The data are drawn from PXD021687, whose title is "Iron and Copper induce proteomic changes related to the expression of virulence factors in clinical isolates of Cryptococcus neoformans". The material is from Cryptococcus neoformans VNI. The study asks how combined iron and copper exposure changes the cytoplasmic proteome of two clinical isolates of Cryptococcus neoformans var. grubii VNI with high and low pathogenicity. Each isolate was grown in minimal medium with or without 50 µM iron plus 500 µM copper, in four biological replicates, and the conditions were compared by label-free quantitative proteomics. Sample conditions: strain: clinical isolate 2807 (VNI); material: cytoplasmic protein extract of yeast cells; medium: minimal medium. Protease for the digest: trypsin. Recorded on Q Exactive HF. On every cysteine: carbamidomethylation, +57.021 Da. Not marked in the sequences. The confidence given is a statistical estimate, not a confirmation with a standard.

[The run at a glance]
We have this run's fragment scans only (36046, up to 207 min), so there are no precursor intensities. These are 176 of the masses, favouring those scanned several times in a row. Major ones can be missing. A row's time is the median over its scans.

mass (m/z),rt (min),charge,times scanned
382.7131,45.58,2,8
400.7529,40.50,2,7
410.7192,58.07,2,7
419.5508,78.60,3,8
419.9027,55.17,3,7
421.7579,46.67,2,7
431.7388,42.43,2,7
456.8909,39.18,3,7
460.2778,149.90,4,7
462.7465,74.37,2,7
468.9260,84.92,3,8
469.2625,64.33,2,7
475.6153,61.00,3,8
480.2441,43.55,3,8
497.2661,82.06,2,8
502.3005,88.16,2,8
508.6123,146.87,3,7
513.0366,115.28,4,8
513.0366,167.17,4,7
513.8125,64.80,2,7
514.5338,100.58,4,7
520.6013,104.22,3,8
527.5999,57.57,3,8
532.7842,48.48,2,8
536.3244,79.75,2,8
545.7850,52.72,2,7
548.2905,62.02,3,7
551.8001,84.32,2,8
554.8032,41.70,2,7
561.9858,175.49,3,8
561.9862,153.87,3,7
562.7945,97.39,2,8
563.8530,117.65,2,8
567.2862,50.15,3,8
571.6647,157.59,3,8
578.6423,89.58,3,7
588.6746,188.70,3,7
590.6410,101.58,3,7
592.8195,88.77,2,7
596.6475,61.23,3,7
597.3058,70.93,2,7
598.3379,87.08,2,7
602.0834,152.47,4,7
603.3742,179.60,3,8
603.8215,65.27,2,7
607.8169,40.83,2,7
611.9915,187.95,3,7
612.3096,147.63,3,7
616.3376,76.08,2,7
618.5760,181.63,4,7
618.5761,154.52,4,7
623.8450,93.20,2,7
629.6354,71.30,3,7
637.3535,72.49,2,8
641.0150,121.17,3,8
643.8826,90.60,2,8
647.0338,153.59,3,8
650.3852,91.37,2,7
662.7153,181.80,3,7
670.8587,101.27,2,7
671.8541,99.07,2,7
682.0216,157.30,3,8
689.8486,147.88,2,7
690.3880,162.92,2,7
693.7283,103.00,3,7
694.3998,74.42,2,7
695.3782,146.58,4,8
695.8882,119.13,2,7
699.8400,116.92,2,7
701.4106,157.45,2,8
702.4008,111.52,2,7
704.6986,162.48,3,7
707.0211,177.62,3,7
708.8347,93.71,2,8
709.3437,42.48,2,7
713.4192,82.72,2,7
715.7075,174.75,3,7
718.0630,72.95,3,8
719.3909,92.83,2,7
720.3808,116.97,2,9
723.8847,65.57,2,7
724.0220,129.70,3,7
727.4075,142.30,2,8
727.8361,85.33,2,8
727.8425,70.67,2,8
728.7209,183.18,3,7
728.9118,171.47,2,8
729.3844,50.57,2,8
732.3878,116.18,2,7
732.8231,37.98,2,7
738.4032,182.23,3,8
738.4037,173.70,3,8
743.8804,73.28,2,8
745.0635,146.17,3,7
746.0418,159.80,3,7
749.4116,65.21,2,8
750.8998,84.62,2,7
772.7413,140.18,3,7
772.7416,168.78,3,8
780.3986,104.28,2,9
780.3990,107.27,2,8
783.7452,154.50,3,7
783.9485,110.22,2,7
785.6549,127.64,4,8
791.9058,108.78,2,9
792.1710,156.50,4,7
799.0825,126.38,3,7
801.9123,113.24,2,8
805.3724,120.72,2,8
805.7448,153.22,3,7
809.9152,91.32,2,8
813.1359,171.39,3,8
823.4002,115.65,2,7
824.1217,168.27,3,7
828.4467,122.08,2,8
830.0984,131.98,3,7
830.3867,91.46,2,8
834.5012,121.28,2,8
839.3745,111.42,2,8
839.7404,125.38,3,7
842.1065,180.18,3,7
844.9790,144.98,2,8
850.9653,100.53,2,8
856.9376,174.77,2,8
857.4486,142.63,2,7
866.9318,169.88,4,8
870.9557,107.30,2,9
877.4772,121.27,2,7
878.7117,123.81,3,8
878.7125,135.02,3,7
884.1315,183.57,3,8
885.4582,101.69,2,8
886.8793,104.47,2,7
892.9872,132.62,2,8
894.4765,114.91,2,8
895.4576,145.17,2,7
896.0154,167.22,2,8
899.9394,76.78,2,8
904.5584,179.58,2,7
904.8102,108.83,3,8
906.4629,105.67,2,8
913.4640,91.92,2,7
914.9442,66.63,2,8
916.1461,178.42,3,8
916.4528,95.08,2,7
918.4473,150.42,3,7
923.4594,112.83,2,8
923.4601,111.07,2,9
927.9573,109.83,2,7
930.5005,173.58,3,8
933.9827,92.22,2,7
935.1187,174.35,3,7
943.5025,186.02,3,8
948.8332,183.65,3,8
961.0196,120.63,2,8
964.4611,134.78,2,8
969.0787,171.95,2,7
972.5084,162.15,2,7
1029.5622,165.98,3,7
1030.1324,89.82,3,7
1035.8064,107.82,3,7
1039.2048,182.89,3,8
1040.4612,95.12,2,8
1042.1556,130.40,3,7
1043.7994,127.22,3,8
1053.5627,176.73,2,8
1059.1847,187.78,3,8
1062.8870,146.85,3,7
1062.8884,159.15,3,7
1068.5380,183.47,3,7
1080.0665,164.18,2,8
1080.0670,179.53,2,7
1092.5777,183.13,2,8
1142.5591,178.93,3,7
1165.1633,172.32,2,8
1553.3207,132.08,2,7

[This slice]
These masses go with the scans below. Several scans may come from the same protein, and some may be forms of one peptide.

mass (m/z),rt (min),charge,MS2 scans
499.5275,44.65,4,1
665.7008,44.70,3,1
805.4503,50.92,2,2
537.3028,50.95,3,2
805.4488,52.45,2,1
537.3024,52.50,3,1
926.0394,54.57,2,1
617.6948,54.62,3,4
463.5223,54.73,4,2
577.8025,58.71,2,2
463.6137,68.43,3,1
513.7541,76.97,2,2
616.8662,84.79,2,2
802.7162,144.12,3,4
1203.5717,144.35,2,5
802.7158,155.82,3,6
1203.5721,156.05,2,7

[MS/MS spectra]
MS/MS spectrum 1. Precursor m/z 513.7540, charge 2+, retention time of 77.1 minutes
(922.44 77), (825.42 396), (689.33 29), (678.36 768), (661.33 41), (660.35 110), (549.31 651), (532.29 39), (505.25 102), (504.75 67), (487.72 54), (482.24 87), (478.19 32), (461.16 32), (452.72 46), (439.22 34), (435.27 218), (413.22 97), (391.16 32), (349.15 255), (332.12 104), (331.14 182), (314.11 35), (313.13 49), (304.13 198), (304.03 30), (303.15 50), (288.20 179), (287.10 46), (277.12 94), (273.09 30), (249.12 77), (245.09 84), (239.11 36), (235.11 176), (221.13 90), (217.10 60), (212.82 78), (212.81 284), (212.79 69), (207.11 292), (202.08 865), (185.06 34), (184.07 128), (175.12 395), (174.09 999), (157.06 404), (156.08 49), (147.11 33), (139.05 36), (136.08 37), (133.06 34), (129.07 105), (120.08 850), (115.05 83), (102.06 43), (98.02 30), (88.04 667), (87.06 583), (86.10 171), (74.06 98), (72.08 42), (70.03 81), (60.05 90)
Top hit: NSFENFLR
Estimated probability: 99%
Protein: Large subunit ribosomal protein L22e (CNAG_06811, J9VK98)
Matched peaks: y1 175.12 | y2 288.20 | y3 435.27 | y4 549.31 | y5 678.36 | y6 825.42 | y6^2 413.22 | b2 202.08 | b3 349.15 | b4 478.19 | y4-17 532.29 | y5-18 660.35 | y5-17 661.33 | b2-18 184.07 | b2-17 185.06 | b3-18 331.14 | b3-17 332.12 | b4-17 461.16 | a1 87.06 | a2 174.09 | precursor-18^2 504.75 | int(SF-28) 207.11 | int(SF-18) 217.10 | int(SF) 235.11 | int(FE-28) 249.12 | int(FE) 277.12 | int(FEN) 391.16 | Imm-S 60.05 | Imm-L/I 86.10 | Imm-E 102.06 | Imm-F 120.08

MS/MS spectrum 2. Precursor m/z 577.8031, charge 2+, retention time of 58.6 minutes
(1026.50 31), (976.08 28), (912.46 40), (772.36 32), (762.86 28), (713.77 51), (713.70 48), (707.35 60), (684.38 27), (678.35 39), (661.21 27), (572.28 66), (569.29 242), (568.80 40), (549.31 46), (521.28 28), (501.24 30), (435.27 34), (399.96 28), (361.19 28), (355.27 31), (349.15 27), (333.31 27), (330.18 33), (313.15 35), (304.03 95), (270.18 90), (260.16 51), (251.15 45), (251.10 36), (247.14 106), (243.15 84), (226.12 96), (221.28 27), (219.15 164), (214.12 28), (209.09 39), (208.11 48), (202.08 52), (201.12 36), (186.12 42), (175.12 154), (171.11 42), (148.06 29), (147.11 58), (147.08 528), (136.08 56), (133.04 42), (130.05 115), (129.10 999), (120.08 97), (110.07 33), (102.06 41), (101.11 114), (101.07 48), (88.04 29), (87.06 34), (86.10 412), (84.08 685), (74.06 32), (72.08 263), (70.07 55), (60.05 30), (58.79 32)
Against scan 1, the neutral mass is about 128.10 Da heavier. Recurring here: that scan's y1, y3, y4 and y5. Moved by the same mass: scan 1's b2 to 330.18 (b3 here).
Top hit: KNSFENFLR
Estimated probability: 99%
Protein: Large subunit ribosomal protein L22e (CNAG_06811, J9VK98)
Matched peaks: y1 175.12 | y3 435.27 | y4 549.31 | y5 678.35 | y7 912.46 | y8 1026.50 | b2 243.15 | b3 330.18 | b2-17 226.12 | b3-17 313.15 | a1 101.11 | precursor-18^2 568.80 | precursor-17^2 569.29 | int(NSF) 349.15 | Imm-S 60.05 | Imm-K-17 84.08 | Imm-L/I 86.10 | Imm-N 87.06 | Imm-E 102.06 | Imm-F 120.08

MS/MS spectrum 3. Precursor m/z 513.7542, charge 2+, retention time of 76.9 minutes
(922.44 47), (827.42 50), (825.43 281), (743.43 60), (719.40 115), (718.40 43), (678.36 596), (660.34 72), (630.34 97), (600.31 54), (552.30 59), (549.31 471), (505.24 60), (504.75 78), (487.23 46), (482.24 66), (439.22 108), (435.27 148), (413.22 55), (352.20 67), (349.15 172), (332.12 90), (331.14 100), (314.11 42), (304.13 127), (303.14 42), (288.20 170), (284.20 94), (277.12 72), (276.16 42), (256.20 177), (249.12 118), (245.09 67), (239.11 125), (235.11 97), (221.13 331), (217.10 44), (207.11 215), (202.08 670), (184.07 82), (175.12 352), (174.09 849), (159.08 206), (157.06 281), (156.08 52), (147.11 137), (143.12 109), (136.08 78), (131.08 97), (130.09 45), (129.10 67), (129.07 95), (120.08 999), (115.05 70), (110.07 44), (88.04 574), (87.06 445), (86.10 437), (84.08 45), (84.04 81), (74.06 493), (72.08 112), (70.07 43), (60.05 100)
The same precursor as scan 1 and at about the same time. Recurring here: that scan's b3, y1, y2, y3, y4, y5, y6 and y6^2.
Top hit: NSFENFLR
Estimated probability: 99%
Protein: Large subunit ribosomal protein L22e (CNAG_06811, J9VK98)
Matched peaks: y1 175.12 | y2 288.20 | y3 435.27 | y4 549.31 | y5 678.36 | y6 825.43 | y6^2 413.22 | b2 202.08 | b3 349.15 | y5-18 660.34 | b2-18 184.07 | b3-18 331.14 | b3-17 332.12 | a1 87.06 | a2 174.09 | precursor-18^2 504.75 | precursor-17^2 505.24 | int(SF-28) 207.11 | int(SF-18) 217.10 | int(SF) 235.11 | int(FE) 277.12 | Imm-S 60.05 | Imm-E-18 84.04 | Imm-L/I 86.10 | Imm-F 120.08
Apparently also in the isolation window: TFTHLLSSTLYEK/3 at m/z 513.94, with y1 147.11 | b2 249.12 | y2 276.16 | y3 439.22 | b4 487.23 | y4 552.30 | b5 600.31 | y7 827.42

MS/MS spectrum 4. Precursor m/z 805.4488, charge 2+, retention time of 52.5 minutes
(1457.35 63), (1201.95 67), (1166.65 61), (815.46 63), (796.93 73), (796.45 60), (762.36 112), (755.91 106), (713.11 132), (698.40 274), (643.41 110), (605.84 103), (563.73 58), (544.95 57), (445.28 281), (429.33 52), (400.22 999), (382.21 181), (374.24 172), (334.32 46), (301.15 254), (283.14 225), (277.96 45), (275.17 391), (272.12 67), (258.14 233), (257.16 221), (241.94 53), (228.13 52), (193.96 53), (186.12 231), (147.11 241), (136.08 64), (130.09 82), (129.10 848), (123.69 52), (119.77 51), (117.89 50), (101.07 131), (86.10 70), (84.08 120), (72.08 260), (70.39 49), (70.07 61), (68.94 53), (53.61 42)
Top hit: VDGKPGQLGDVVAVQK
Estimated probability: 99%
Protein: Large subunit ribosomal protein L22e (CNAG_06811, J9VK98)
Matched peaks: y1 147.11 | y2 275.17 | y3 374.24 | y4 445.28 | y6 643.41 | y8 815.46 | y12^2 605.84 | y14^2 698.40 | y15^2 755.91 | b3 272.12 | b4 400.22 | y1-18 129.10 | y1-17 130.09 | y2-18 257.16 | y2-17 258.14 | b4-18 382.21 | precursor-18^2 796.45 | precursor-17^2 796.93 | int(GK) 186.12 | int(VQ) 228.13 | int(PGQ) 283.14 | int(DGK) 301.15 | Imm-P 70.07 | Imm-V 72.08 | Imm-K-17 84.08 | Imm-L/I 86.10 | Imm-Q 101.07

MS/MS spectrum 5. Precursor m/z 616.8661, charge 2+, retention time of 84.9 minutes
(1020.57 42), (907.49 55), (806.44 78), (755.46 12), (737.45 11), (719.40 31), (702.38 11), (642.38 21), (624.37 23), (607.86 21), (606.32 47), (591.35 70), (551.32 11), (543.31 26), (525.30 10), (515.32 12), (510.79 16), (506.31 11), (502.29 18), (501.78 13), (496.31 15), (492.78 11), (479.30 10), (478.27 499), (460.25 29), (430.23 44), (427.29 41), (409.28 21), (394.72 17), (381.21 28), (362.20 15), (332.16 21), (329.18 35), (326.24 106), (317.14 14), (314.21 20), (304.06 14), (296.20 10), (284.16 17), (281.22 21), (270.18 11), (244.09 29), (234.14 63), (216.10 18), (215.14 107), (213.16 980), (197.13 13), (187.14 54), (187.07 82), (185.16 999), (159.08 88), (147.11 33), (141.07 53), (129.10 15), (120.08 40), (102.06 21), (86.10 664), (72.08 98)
Top hit: IVLTSQIPFSK
Estimated probability: 99%
Protein: Large subunit ribosomal protein L22e (CNAG_06811, J9VK98)
Matched peaks: y1 147.11 | y2 234.14 | y3 381.21 | y4 478.27 | y5 591.35 | y6 719.40 | y7 806.44 | y8 907.49 | y9 1020.57 | y9^2 510.79 | b2 213.16 | b3 326.24 | b4 427.29 | b6 642.38 | b7 755.46 | y1-18 129.10 | y4-18 460.25 | y6-17 702.38 | y7-18^2 394.72 | y9-18^2 501.78 | y10-18^2 551.32 | b4-18 409.28 | b5-18 496.31 | b6-18 624.37 | b7-18 737.45 | a2 185.16 | precursor-18^2 607.86 | int(LT-28) 187.14 | int(LT-18) 197.13 | int(LT) 215.14 | int(SQ) 216.10 | int(VLT-18) 296.20 | int(VLT) 314.21 | int(TSQ) 317.14 | int(SQI) 329.18 | int(PFS) 332.16 | int(LTSQ) 430.23 | Imm-V 72.08 | Imm-L/I 86.10 | Imm-F 120.08

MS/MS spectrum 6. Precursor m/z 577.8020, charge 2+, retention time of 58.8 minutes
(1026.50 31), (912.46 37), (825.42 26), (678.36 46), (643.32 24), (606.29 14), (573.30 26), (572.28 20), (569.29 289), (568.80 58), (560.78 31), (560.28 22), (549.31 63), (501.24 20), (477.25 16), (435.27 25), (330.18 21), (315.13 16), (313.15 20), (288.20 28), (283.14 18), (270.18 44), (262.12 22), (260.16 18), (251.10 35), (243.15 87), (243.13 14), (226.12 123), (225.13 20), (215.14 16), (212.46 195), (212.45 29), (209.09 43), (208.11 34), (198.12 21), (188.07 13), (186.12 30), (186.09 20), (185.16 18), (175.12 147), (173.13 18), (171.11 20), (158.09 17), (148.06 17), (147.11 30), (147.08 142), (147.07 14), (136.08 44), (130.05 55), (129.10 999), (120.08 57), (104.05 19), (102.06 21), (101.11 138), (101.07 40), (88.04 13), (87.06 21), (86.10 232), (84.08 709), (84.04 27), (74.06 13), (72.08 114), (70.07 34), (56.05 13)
The same precursor as scan 2 and at about the same time. Recurring here: scan 2's b2, b3, y1, y3, y4, y5, y7 and y8.
Top hit: KNSFENFLR
Estimated probability: 99%
Protein: Large subunit ribosomal protein L22e (CNAG_06811, J9VK98)
Matched peaks: y1 175.12 | y2 288.20 | y3 435.27 | y4 549.31 | y5 678.36 | y6 825.42 | y7 912.46 | y8 1026.50 | b2 243.15 | b3 330.18 | b4 477.25 | b5 606.29 | y1-17 158.09 | b2-18 225.13 | b2-17 226.12 | b3-17 313.15 | a1 101.11 | precursor-18^2 568.80 | precursor-17^2 569.29 | Imm-E-18 84.04 | Imm-K-17 84.08 | Imm-L/I 86.10 | Imm-N 87.06 | Imm-E 102.06 | Imm-F 120.08
Apparently also in the isolation window: IGVLEAAPDGGR/2 at m/z 577.81, with b2 171.11 | b3 270.18 | y5 501.24 | y6 572.28 | y7 643.32

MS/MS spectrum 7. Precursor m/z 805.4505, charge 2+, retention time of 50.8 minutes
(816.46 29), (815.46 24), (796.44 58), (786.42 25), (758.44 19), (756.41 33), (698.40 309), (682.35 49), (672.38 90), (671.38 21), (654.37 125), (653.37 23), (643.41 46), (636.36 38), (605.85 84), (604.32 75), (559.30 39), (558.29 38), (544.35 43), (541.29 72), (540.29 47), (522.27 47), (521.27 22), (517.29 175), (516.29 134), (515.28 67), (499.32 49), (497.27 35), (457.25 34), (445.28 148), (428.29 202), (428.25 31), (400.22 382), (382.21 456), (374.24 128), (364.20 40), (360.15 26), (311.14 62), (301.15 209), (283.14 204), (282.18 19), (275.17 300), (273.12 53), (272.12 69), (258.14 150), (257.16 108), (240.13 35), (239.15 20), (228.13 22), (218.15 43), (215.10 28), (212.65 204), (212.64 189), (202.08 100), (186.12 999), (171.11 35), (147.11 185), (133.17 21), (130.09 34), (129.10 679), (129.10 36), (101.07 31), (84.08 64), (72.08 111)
Same precursor as scan 4, but 2 min earlier. Recurring here: scan 4's y1, y2, y3, y4, y6, y8, y12^2 and y14^2.
Top hit: VDGKPGQLGDVVAVQK
Estimated probability: 99%
Protein: Large subunit ribosomal protein L22e (CNAG_06811, J9VK98)
Matched peaks: y1 147.11 | y2 275.17 | y3 374.24 | y4 445.28 | y5 544.35 | y6 643.41 | y7 758.44 | y8 815.46 | y12^2 605.85 | y14^2 698.40 | b2 215.10 | b3 272.12 | b4 400.22 | b5 497.27 | b7 682.35 | y1-18 129.10 | y1-17 130.09 | y2-18 257.16 | y2-17 258.14 | y4-17 428.25 | b4-18 382.21 | precursor-18^2 796.44 | int(PGQ) 283.14 | int(DGK) 301.15 | Imm-V 72.08 | Imm-K-17 84.08 | Imm-Q 101.07

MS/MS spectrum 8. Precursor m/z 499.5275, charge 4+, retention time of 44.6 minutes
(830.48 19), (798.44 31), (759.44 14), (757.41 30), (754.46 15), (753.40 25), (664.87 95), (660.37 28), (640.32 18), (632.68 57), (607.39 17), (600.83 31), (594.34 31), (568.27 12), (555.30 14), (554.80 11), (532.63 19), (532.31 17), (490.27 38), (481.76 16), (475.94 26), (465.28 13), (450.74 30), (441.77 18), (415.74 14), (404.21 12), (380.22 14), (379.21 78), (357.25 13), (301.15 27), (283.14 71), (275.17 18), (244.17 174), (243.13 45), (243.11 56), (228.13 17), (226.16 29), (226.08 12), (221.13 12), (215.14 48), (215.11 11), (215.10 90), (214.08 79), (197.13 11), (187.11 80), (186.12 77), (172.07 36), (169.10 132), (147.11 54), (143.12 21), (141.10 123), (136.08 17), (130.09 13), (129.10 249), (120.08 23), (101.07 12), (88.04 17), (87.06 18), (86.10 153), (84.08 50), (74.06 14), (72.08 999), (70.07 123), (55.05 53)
Against scan 7, this peptide measures about 385.19 Da heavier. Shared peaks include scan 7's b2 and y1. Moved by the same mass, divided by the ion's charge: that scan's y2 to 660.37 (y6 here), y3 to 759.44 (y7 here), y4 to 830.48 (y8 here), y12^2 to 798.44 (y16^2 here).
Top hit: VDGKPGQLGDVVAVQKEGAK
Estimated probability: 99%
Protein: Large subunit ribosomal protein L22e (CNAG_06811, J9VK98)
Matched peaks: y1 147.11 | y1^2 74.06 | y3 275.17 | y4 404.21 | y5 532.31 | y6 660.37 | y7 759.44 | y7^2 380.22 | y8 830.48 | y8^2 415.74 | y9^2 465.28 | y12^2 600.83 | y16^2 798.44 | y16^3 532.63 | y18^3 594.34 | y19^3 632.68 | b2 215.10 | y1-18 129.10 | y1-17 130.09 | a2 187.11 | int(GK) 186.12 | int(KP) 226.16 | int(VQ) 228.13 | int(PGQ) 283.14 | int(DGK) 301.15 | int(PGQLGD) 568.27 | Imm-P 70.07 | Imm-V 72.08 | Imm-K-17 84.08 | Imm-L/I 86.10 | Imm-D 88.04 | Imm-Q 101.07
Apparently also in the isolation window: NGAFHIIPK/2 at m/z 498.78, with b2 172.07 | b3 243.11 | y2 244.17 | y3 357.25 | y5 607.39 | b6 640.32 | b7 753.40 | y6 754.46

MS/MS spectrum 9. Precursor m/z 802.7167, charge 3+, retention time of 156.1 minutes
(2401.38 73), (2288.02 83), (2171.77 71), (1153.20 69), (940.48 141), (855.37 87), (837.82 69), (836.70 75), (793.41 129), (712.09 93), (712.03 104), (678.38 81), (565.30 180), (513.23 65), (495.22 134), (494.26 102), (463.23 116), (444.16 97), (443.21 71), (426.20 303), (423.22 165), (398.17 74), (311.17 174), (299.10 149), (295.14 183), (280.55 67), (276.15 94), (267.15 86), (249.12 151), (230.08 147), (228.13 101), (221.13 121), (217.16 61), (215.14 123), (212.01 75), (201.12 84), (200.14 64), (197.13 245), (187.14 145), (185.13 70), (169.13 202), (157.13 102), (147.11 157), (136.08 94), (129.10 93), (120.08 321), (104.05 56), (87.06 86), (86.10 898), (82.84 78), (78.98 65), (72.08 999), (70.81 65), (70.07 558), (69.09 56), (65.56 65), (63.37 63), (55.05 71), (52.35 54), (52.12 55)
Top hit: FFVDCSVPVNDSVFDLAAFEK
Estimated probability: 99%
Protein: Large subunit ribosomal protein L22e (CNAG_06811, J9VK98)
Matched peaks: y1 147.11 | y2 276.15 | y3 423.22 | y4 494.26 | y5 565.30 | y6 678.38 | y7 793.41 | y8 940.48 | b2 295.14 | b7 855.37 | y1-18 129.10 | a2 267.15 | int(LA-28) 157.13 | int(VP-28) 169.13 | int(LA) 185.13 | int(VP) 197.13 | int(ND) 230.08 | int(PVN) 311.17 | int(PVND) 426.20 | int(PVNDS) 513.23 | Imm-P 70.07 | Imm-V 72.08 | Imm-L/I 86.10 | Imm-N 87.06 | Imm-F 120.08

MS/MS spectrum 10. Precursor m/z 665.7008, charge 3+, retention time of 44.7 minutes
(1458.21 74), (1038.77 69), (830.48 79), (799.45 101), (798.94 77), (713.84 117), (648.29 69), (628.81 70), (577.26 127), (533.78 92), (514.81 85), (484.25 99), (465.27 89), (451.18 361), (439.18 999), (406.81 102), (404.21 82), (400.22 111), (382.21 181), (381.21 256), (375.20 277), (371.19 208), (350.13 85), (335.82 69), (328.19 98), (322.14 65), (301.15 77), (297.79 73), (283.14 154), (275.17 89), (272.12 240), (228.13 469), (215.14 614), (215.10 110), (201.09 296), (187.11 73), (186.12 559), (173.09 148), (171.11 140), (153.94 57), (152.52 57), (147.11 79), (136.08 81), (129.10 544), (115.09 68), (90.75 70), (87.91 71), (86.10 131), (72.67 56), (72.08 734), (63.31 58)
Same neutral mass as scan 8, in a different charge state and at about the same time. The peaks in common include that scan's b2, y1, y3, y4, y8 and y9^2.
Top hit: VDGKPGQLGDVVAVQKEGAK
Estimated probability: 90%
Protein: Large subunit ribosomal protein L22e (CNAG_06811, J9VK98)
Matched peaks: y1 147.11 | y3 275.17 | y4 404.21 | y8 830.48 | y9^2 465.27 | y10^2 514.81 | b2 215.10 | b3 272.12 | b4 400.22 | b10^2 484.25 | b11^2 533.78 | y1-18 129.10 | b4-18 382.21 | a2 187.11 | int(PGQ) 283.14 | int(DGK) 301.15 | int(GDVV) 371.19 | Imm-V 72.08 | Imm-L/I 86.10

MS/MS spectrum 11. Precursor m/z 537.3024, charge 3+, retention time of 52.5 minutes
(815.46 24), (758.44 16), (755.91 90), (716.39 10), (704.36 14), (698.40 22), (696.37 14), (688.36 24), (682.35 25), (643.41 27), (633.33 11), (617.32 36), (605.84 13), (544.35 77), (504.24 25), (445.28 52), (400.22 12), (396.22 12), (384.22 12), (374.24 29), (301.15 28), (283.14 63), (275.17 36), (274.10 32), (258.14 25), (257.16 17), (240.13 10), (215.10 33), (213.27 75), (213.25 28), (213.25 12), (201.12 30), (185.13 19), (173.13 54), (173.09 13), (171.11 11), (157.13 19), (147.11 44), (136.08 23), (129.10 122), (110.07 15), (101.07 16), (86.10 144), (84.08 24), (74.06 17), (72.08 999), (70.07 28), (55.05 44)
The same neutral mass as scan 7, at another charge, but 2 min later. The peaks in common include that scan's y3, y4, y5, y6, y7, y8, y12^2 and y14^2.
Top hit: VDGKPGQLGDVVAVQK
Estimated probability: 99%
Protein: Large subunit ribosomal protein L22e (CNAG_06811, J9VK98)
Matched peaks: y1 147.11 | y1^2 74.06 | y2 275.17 | y3 374.24 | y4 445.28 | y5 544.35 | y6 643.41 | y7 758.44 | y8 815.46 | y12^2 605.84 | y14^2 698.40 | y15^2 755.91 | b2 215.10 | b4 400.22 | b7 682.35 | y1-18 129.10 | y2-18 257.16 | y2-17 258.14 | b5-18^2 240.13 | int(LG) 171.11 | int(PGQ) 283.14 | int(DGK) 301.15 | int(PGQL) 396.22 | Imm-P 70.07 | Imm-V 72.08 | Imm-K-17 84.08 | Imm-L/I 86.10 | Imm-Q 101.07

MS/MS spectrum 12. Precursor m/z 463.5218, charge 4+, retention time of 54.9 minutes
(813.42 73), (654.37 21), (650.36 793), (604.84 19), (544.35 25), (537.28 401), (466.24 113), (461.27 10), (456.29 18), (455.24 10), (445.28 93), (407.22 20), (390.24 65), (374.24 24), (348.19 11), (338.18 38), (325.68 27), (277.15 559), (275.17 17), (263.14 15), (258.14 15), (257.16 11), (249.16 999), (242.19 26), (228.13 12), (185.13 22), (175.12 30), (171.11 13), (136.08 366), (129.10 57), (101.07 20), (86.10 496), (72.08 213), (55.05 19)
Compared with scan 7, the neutral mass is about 241.17 Da heavier. The peaks in common include scan 7's y2, y3, y4 and y5.
Top hit: IKVDGKPGQLGDVVAVQK
Estimated probability: 90%
Protein: Large subunit ribosomal protein L22e (CNAG_06811, J9VK98)
Matched peaks: y2 275.17 | y3 374.24 | y4 445.28 | y5 544.35 | b2 242.19 | b12^2 604.84 | b13^2 654.37 | y1-18 129.10 | y2-18 257.16 | y2-17 258.14 | Imm-V 72.08 | Imm-L/I 86.10 | Imm-Q 101.07

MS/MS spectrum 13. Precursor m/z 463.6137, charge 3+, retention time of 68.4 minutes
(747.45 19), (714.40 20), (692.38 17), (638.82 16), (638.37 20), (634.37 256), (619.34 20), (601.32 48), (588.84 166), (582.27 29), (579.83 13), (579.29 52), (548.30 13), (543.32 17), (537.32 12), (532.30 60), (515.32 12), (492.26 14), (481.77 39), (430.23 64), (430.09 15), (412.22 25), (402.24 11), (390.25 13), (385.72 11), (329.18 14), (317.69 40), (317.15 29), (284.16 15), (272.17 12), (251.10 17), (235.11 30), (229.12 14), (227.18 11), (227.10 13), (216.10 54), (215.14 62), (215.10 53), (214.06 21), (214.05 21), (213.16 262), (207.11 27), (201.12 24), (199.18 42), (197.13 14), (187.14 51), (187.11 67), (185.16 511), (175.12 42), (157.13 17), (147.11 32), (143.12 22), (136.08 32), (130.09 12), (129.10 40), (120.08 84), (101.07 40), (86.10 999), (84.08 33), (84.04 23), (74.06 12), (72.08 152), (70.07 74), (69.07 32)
Relative to scan 5, the neutral mass is about 156.10 Da heavier. The peaks in common include that scan's b2. Moved by the same mass, divided by the ion's charge: scan 5's y2 to 390.25 (y3 here), y3 to 537.32 (y4 here), y4 to 634.37 (y5 here), y5 to 747.45 (y6 here), y9^2 to 588.84 (y10^2 here).
Top hit: IVLTSQIPFSKR
Estimated probability: 99%
Protein: Large subunit ribosomal protein L22e (CNAG_06811, J9VK98)
Matched peaks: y1 175.12 | y3 390.25 | y4 537.32 | y5 634.37 | y5^2 317.69 | y6 747.45 | y8^2 481.77 | y9^2 532.30 | y10^2 588.84 | y11^2 638.37 | b2 213.16 | y10-18^2 579.83 | a2 185.16 | int(LT-28) 187.14 | int(LT-18) 197.13 | int(FS-28) 207.11 | int(LT) 215.14 | int(SQ) 216.10 | int(FS) 235.11 | int(TSQ) 317.15 | int(SQI) 329.18 | int(LTSQ) 430.23 | Imm-P 70.07 | Imm-V 72.08 | Imm-T 74.06 | Imm-Q-17 84.04 | Imm-K-17 84.08 | Imm-L/I 86.10 | Imm-Q 101.07 | Imm-F 120.08

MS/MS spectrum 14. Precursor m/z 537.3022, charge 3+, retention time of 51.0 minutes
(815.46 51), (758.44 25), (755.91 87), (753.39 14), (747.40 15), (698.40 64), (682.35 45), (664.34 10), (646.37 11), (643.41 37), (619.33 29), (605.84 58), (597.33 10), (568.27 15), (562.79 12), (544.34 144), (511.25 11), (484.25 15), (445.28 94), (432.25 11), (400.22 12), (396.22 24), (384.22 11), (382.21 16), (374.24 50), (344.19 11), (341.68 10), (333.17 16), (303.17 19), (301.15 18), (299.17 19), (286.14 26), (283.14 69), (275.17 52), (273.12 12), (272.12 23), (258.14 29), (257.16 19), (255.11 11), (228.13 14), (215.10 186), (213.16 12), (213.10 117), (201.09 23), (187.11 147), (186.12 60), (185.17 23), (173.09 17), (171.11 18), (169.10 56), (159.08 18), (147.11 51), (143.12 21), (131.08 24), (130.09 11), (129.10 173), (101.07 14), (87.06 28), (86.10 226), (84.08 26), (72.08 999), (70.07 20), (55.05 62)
Same precursor as scan 11. Recurring here: scan 11's y4, y5, y6, y7, y8, y12^2, y14^2 and y15^2.
Top hit: VDGKPGQLGDVVAVQK
Estimated probability: 99%
Protein: Large subunit ribosomal protein L22e (CNAG_06811, J9VK98)
Matched peaks: y1 147.11 | y2 275.17 | y3 374.24 | y4 445.28 | y5 544.34 | y6 643.41 | y7 758.44 | y8 815.46 | y12^2 605.84 | y14^2 698.40 | y15^2 755.91 | b2 215.10 | b3 272.12 | b4 400.22 | b7 682.35 | b7^2 341.68 | b10^2 484.25 | y1-18 129.10 | y1-17 130.09 | y2-18 257.16 | y2-17 258.14 | y12-17^2 597.33 | y15-17^2 747.40 | b4-18 382.21 | b7-18 664.34 | b7-17^2 333.17 | a2 187.11 | int(LG-28) 143.12 | int(LG) 171.11 | int(GK) 186.12 | int(VQ) 228.13 | int(PGQ) 283.14 | int(LGD) 286.14 | int(GQL) 299.17 | int(DGK) 301.15 | int(PGQL) 396.22 | int(PGQLGD) 568.27 | Imm-P 70.07 | Imm-V 72.08 | Imm-K-17 84.08 | Imm-L/I 86.10 | Imm-Q 101.07

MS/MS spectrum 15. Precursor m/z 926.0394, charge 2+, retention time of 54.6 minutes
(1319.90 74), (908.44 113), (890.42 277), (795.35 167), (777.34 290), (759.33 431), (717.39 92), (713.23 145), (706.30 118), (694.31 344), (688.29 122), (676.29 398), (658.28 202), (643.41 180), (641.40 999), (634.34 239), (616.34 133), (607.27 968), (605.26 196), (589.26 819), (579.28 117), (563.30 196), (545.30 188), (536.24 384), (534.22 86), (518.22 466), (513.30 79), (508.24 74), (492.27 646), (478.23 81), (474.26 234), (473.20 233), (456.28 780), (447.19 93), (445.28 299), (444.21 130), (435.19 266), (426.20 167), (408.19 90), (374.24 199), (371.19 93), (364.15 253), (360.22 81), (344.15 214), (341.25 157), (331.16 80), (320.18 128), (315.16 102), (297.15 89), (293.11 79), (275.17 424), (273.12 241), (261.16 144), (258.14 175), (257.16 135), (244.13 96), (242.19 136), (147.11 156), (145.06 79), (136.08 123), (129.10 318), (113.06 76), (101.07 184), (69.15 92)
Same neutral mass as scan 12, at another charge and at about the same time. The peaks in common include that scan's b2, y2, y3 and y4.
Top hit: IKVDGKPGQLGDVVAVQK
Estimated probability: 99%
Protein: Large subunit ribosomal protein L22e (CNAG_06811, J9VK98)
Matched peaks: y1 147.11 | y2 275.17 | y3 374.24 | y4 445.28 | y6 643.41 | b2 242.19 | b3 341.25 | b4 456.28 | b5 513.30 | b6 641.40 | y1-18 129.10 | y2-18 257.16 | y2-17 258.14 | int(GDVV) 371.19 | Imm-Q 101.07

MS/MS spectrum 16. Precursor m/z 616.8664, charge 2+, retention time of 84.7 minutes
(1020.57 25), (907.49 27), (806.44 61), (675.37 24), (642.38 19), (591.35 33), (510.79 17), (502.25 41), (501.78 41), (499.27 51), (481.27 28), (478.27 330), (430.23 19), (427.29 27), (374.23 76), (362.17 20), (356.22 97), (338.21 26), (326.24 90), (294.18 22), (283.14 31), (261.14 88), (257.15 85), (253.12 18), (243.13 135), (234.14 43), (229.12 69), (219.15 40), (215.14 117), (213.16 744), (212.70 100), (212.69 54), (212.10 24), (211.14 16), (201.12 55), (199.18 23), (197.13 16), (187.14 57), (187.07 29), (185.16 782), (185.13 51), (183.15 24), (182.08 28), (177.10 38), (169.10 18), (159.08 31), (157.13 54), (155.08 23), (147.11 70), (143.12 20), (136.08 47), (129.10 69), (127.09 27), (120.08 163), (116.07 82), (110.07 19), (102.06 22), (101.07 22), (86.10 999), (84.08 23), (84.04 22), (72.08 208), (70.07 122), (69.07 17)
The same precursor as scan 5 and at about the same time. The peaks in common include scan 5's y1, y2, y4, y5, y7, y8, y9 and y9^2.
Top hit: IVLTSQIPFSK
Estimated probability: 99%
Protein: Large subunit ribosomal protein L22e (CNAG_06811, J9VK98)
Matched peaks: y1 147.11 | y2 234.14 | y4 478.27 | y5 591.35 | y7 806.44 | y8 907.49 | y9 1020.57 | y9^2 510.79 | b2 213.16 | b3 326.24 | b4 427.29 | b6 642.38 | y1-18 129.10 | y9-18^2 501.78 | a2 185.16 | int(IP-28) 183.15 | int(LT-28) 187.14 | int(LT-18) 197.13 | int(IP) 211.14 | int(LT) 215.14 | int(LTSQ) 430.23 | Imm-P 70.07 | Imm-V 72.08 | Imm-Q-17 84.04 | Imm-K-17 84.08 | Imm-L/I 86.10 | Imm-Q 101.07 | Imm-F 120.08

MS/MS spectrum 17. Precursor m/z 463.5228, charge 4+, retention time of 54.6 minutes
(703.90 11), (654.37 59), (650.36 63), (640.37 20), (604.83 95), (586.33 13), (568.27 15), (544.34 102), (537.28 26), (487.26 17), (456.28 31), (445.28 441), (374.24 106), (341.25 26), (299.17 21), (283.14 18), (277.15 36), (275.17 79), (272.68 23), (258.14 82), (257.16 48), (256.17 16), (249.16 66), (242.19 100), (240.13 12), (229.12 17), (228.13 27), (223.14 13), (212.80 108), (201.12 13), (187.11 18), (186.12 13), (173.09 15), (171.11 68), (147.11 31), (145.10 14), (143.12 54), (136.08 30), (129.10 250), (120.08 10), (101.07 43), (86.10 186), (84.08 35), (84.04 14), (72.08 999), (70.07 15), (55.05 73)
The same neutral mass as scan 15, at another charge and at about the same time. Shared peaks include scan 15's b2, b3, b4, y1, y2, y3 and y4.
Top hit: IKVDGKPGQLGDVVAVQK
Estimated probability: 99%
Protein: Large subunit ribosomal protein L22e (CNAG_06811, J9VK98)
Matched peaks: y1 147.11 | y2 275.17 | y3 374.24 | y4 445.28 | y4^2 223.14 | y5 544.34 | y5^2 272.68 | b2 242.19 | b3 341.25 | b4 456.28 | b12^2 604.83 | b13^2 654.37 | b14^2 703.90 | y1-18 129.10 | y2-18 257.16 | y2-17 258.14 | int(LG-28) 143.12 | int(LG) 171.11 | int(GK) 186.12 | int(VQ) 228.13 | int(PGQ) 283.14 | int(GQL) 299.17 | int(PGQLGD) 568.27 | Imm-P 70.07 | Imm-V 72.08 | Imm-Q-17 84.04 | Imm-K-17 84.08 | Imm-L/I 86.10 | Imm-Q 101.07

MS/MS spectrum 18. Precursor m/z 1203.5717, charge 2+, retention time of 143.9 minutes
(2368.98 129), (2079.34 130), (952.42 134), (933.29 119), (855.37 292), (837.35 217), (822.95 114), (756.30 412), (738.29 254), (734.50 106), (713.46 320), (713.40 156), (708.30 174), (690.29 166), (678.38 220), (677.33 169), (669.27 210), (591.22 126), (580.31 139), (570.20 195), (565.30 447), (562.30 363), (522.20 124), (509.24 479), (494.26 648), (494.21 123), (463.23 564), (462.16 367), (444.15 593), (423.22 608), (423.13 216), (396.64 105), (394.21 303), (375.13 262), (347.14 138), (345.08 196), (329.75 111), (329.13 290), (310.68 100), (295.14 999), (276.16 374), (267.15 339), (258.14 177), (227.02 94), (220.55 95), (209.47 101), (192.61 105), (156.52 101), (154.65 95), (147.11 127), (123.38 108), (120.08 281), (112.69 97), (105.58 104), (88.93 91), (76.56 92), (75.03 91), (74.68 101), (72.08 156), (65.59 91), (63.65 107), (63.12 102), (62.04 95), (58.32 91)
The same neutral mass as scan 9, in a different charge state, but 12 min earlier. Recurring here: scan 9's b2, b7, y1, y2, y3, y4, y5 and y6.
Top hit: FFVDCSVPVNDSVFDLAAFEK
Estimated probability: 99%
Protein: Large subunit ribosomal protein L22e (CNAG_06811, J9VK98)
Matched peaks: y1 147.11 | y2 276.16 | y3 423.22 | y4 494.26 | y5 565.30 | y6 678.38 | b2 295.14 | b3 394.21 | b4 509.24 | b5 669.27 | b6 756.30 | b7 855.37 | b8 952.42 | y2-18 258.14 | b6-18 738.29 | b7-18 837.35 | a2 267.15 | int(CSV-18) 329.13 | int(CSV) 347.14 | int(VDC) 375.13 | int(VDCS) 462.16 | int(FVDC) 522.20 | Imm-V 72.08 | Imm-F 120.08

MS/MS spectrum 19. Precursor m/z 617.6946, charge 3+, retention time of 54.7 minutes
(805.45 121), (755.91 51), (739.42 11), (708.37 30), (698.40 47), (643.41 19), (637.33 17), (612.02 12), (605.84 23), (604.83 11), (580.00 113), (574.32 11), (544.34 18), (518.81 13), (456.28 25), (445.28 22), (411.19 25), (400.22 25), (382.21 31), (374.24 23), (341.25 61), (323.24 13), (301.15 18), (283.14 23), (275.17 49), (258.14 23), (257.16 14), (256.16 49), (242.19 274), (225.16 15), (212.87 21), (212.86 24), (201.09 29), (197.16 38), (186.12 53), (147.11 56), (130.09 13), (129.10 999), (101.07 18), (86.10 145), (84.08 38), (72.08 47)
Same neutral mass as scan 17, at another charge and at about the same time. Recurring here: that scan's b3, b4, b12^2, y1, y2, y3, y4 and y5.
Top hit: IKVDGKPGQLGDVVAVQK
Estimated probability: 99%
Protein: Large subunit ribosomal protein L22e (CNAG_06811, J9VK98)
Matched peaks: y1 147.11 | y2 275.17 | y3 374.24 | y4 445.28 | y5 544.34 | y6 643.41 | y12^2 605.84 | y14^2 698.40 | y15^2 755.91 | y16^2 805.45 | y17^3 580.00 | b2 242.19 | b3 341.25 | b4 456.28 | b10^2 518.81 | b12^2 604.83 | b15^2 739.42 | y1-18 129.10 | y1-17 130.09 | y2-18 257.16 | y2-17 258.14 | b2-17 225.16 | b3-18 323.24 | precursor-17^3 612.02 | int(GK) 186.12 | int(PGQ) 283.14 | int(DGK) 301.15 | int(KVDG) 400.22 | Imm-V 72.08 | Imm-K-17 84.08 | Imm-L/I 86.10 | Imm-Q 101.07

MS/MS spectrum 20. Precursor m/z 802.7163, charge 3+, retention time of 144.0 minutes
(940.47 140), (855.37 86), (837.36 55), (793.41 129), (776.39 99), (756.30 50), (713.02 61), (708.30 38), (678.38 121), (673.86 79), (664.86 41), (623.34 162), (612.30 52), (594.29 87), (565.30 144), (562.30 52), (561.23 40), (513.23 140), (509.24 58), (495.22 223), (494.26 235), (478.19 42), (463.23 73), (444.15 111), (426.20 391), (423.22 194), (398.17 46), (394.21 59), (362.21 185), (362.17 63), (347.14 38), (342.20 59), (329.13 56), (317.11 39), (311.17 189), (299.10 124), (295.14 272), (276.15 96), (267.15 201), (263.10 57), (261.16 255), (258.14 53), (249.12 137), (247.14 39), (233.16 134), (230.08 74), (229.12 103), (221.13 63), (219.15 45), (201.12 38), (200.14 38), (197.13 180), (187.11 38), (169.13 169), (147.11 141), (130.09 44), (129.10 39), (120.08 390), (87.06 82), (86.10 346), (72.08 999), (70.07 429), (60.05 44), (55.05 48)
The same precursor as scan 9, but 12 min earlier. Recurring here: that scan's y1, y2, y3, y4, y5, y6, y7 and y8.
Top hit: FFVDCSVPVNDSVFDLAAFEK
Estimated probability: 99%
Protein: Large subunit ribosomal protein L22e (CNAG_06811, J9VK98)
Matched peaks: y1 147.11 | y2 276.15 | y3 423.22 | y4 494.26 | y5 565.30 | y6 678.38 | y7 793.41 | y8 940.47 | y14^2 776.39 | b2 295.14 | b3 394.21 | b4 509.24 | b6 756.30 | b7 855.37 | y1-18 129.10 | y1-17 130.09 | y2-18 258.14 | y11-18^2 612.30 | b7-18 837.36 | a2 267.15 | int(VP-28) 169.13 | int(SV) 187.11 | int(VP) 197.13 | int(DL-28) 201.12 | int(FV-28) 219.15 | int(DL) 229.12 | int(ND) 230.08 | int(FV) 247.14 | int(FD) 263.10 | int(NDS-18) 299.10 | int(PVN) 311.17 | int(NDS) 317.11 | int(CSV-18) 329.13 | int(CSV) 347.14 | int(FVD) 362.17 | int(PVND) 426.20 | int(PVNDS) 513.23 | Imm-S 60.05 | Imm-P 70.07 | Imm-V 72.08 | Imm-L/I 86.10 | Imm-N 87.06 | Imm-F 120.08

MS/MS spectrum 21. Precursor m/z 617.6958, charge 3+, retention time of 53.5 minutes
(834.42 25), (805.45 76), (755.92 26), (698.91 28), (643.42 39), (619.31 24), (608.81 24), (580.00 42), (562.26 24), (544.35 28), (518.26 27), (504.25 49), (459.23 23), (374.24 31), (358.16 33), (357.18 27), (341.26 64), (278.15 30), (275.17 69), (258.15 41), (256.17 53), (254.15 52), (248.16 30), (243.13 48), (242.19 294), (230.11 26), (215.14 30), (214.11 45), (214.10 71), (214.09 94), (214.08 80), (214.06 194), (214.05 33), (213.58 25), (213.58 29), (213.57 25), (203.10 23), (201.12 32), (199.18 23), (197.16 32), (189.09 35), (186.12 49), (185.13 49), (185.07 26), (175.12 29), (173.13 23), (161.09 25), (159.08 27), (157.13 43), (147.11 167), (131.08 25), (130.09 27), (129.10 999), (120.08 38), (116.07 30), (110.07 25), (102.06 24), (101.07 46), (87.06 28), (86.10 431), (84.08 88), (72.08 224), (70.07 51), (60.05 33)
The same neutral mass as scan 15, at another charge. The peaks in common include that scan's b2, b3, y1, y2, y3 and y6.
Top hit: IKVDGKPGQLGDVVAVQK
Estimated probability: 90%
Protein: Large subunit ribosomal protein L22e (CNAG_06811, J9VK98)
Matched peaks: y1 147.11 | y2 275.17 | y3 374.24 | y5 544.35 | y6 643.42 | y15^2 755.92 | y16^2 805.45 | b2 242.19 | b3 341.26 | y1-18 129.10 | y1-17 130.09 | y2-17 258.15 | Imm-P 70.07 | Imm-V 72.08 | Imm-K-17 84.08 | Imm-L/I 86.10 | Imm-Q 101.07

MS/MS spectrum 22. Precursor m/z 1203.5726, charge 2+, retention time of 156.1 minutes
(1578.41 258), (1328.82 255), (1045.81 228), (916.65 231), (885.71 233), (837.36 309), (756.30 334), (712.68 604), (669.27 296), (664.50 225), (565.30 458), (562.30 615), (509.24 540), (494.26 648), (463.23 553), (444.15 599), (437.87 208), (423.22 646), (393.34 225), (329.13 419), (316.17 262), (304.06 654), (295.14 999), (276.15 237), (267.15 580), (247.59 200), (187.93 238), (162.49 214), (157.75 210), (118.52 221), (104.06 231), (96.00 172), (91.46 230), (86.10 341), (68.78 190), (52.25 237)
The same precursor as scan 18, but 12 min later. Recurring here: that scan's b2, b4, b5, b6, y2, y3, y4 and y5.
Top hit: FFVDCSVPVNDSVFDLAAFEK
Estimated probability: 90%
Protein: Large subunit ribosomal protein L22e (CNAG_06811, J9VK98)
Matched peaks: y2 276.15 | y3 423.22 | y4 494.26 | y5 565.30 | b2 295.14 | b4 509.24 | b5 669.27 | b6 756.30 | b7-18 837.36 | a2 267.15 | Imm-L/I 86.10

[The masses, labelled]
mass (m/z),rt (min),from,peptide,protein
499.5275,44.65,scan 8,VDGKPGQLGDVVAVQKEGAK,Large subunit ribosomal protein L22e (J9VK98)
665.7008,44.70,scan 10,VDGKPGQLGDVVAVQKEGAK,Large subunit ribosomal protein L22e (J9VK98)
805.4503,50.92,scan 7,VDGKPGQLGDVVAVQK,Large subunit ribosomal protein L22e (J9VK98)
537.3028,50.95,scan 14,VDGKPGQLGDVVAVQK,Large subunit ribosomal protein L22e (J9VK98)
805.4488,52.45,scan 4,VDGKPGQLGDVVAVQK,Large subunit ribosomal protein L22e (J9VK98)
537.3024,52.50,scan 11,VDGKPGQLGDVVAVQK,Large subunit ribosomal protein L22e (J9VK98)
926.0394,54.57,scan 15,IKVDGKPGQLGDVVAVQK,Large subunit ribosomal protein L22e (J9VK98)
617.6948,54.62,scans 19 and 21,IKVDGKPGQLGDVVAVQK,Large subunit ribosomal protein L22e (J9VK98)
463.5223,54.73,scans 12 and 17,IKVDGKPGQLGDVVAVQK,Large subunit ribosomal protein L22e (J9VK98)
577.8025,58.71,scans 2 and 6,KNSFENFLR,Large subunit ribosomal protein L22e (J9VK98)
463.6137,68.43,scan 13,IVLTSQIPFSKR,Large subunit ribosomal protein L22e (J9VK98)
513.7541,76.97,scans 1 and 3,NSFENFLR,Large subunit ribosomal protein L22e (J9VK98)
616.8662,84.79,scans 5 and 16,IVLTSQIPFSK,Large subunit ribosomal protein L22e (J9VK98)
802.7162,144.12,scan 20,FFVDCSVPVNDSVFDLAAFEK,Large subunit ribosomal protein L22e (J9VK98)
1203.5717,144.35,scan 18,FFVDCSVPVNDSVFDLAAFEK,Large subunit ribosomal protein L22e (J9VK98)
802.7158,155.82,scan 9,FFVDCSVPVNDSVFDLAAFEK,Large subunit ribosomal protein L22e (J9VK98)
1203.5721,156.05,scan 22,FFVDCSVPVNDSVFDLAAFEK,Large subunit ribosomal protein L22e (J9VK98)

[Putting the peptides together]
- Scans 1, 2, 3, 4, 5, 6, 7, 8, 9, 10, 11, 12, 13, 14, 15, 16, 17, 18, 19, 20, 21 and 22: 8 peptides of Large subunit ribosomal protein L22e (CNAG_06811, J9VK98). These scans cover residues 20-40, 46-79 and 91-99 of its 126 residues.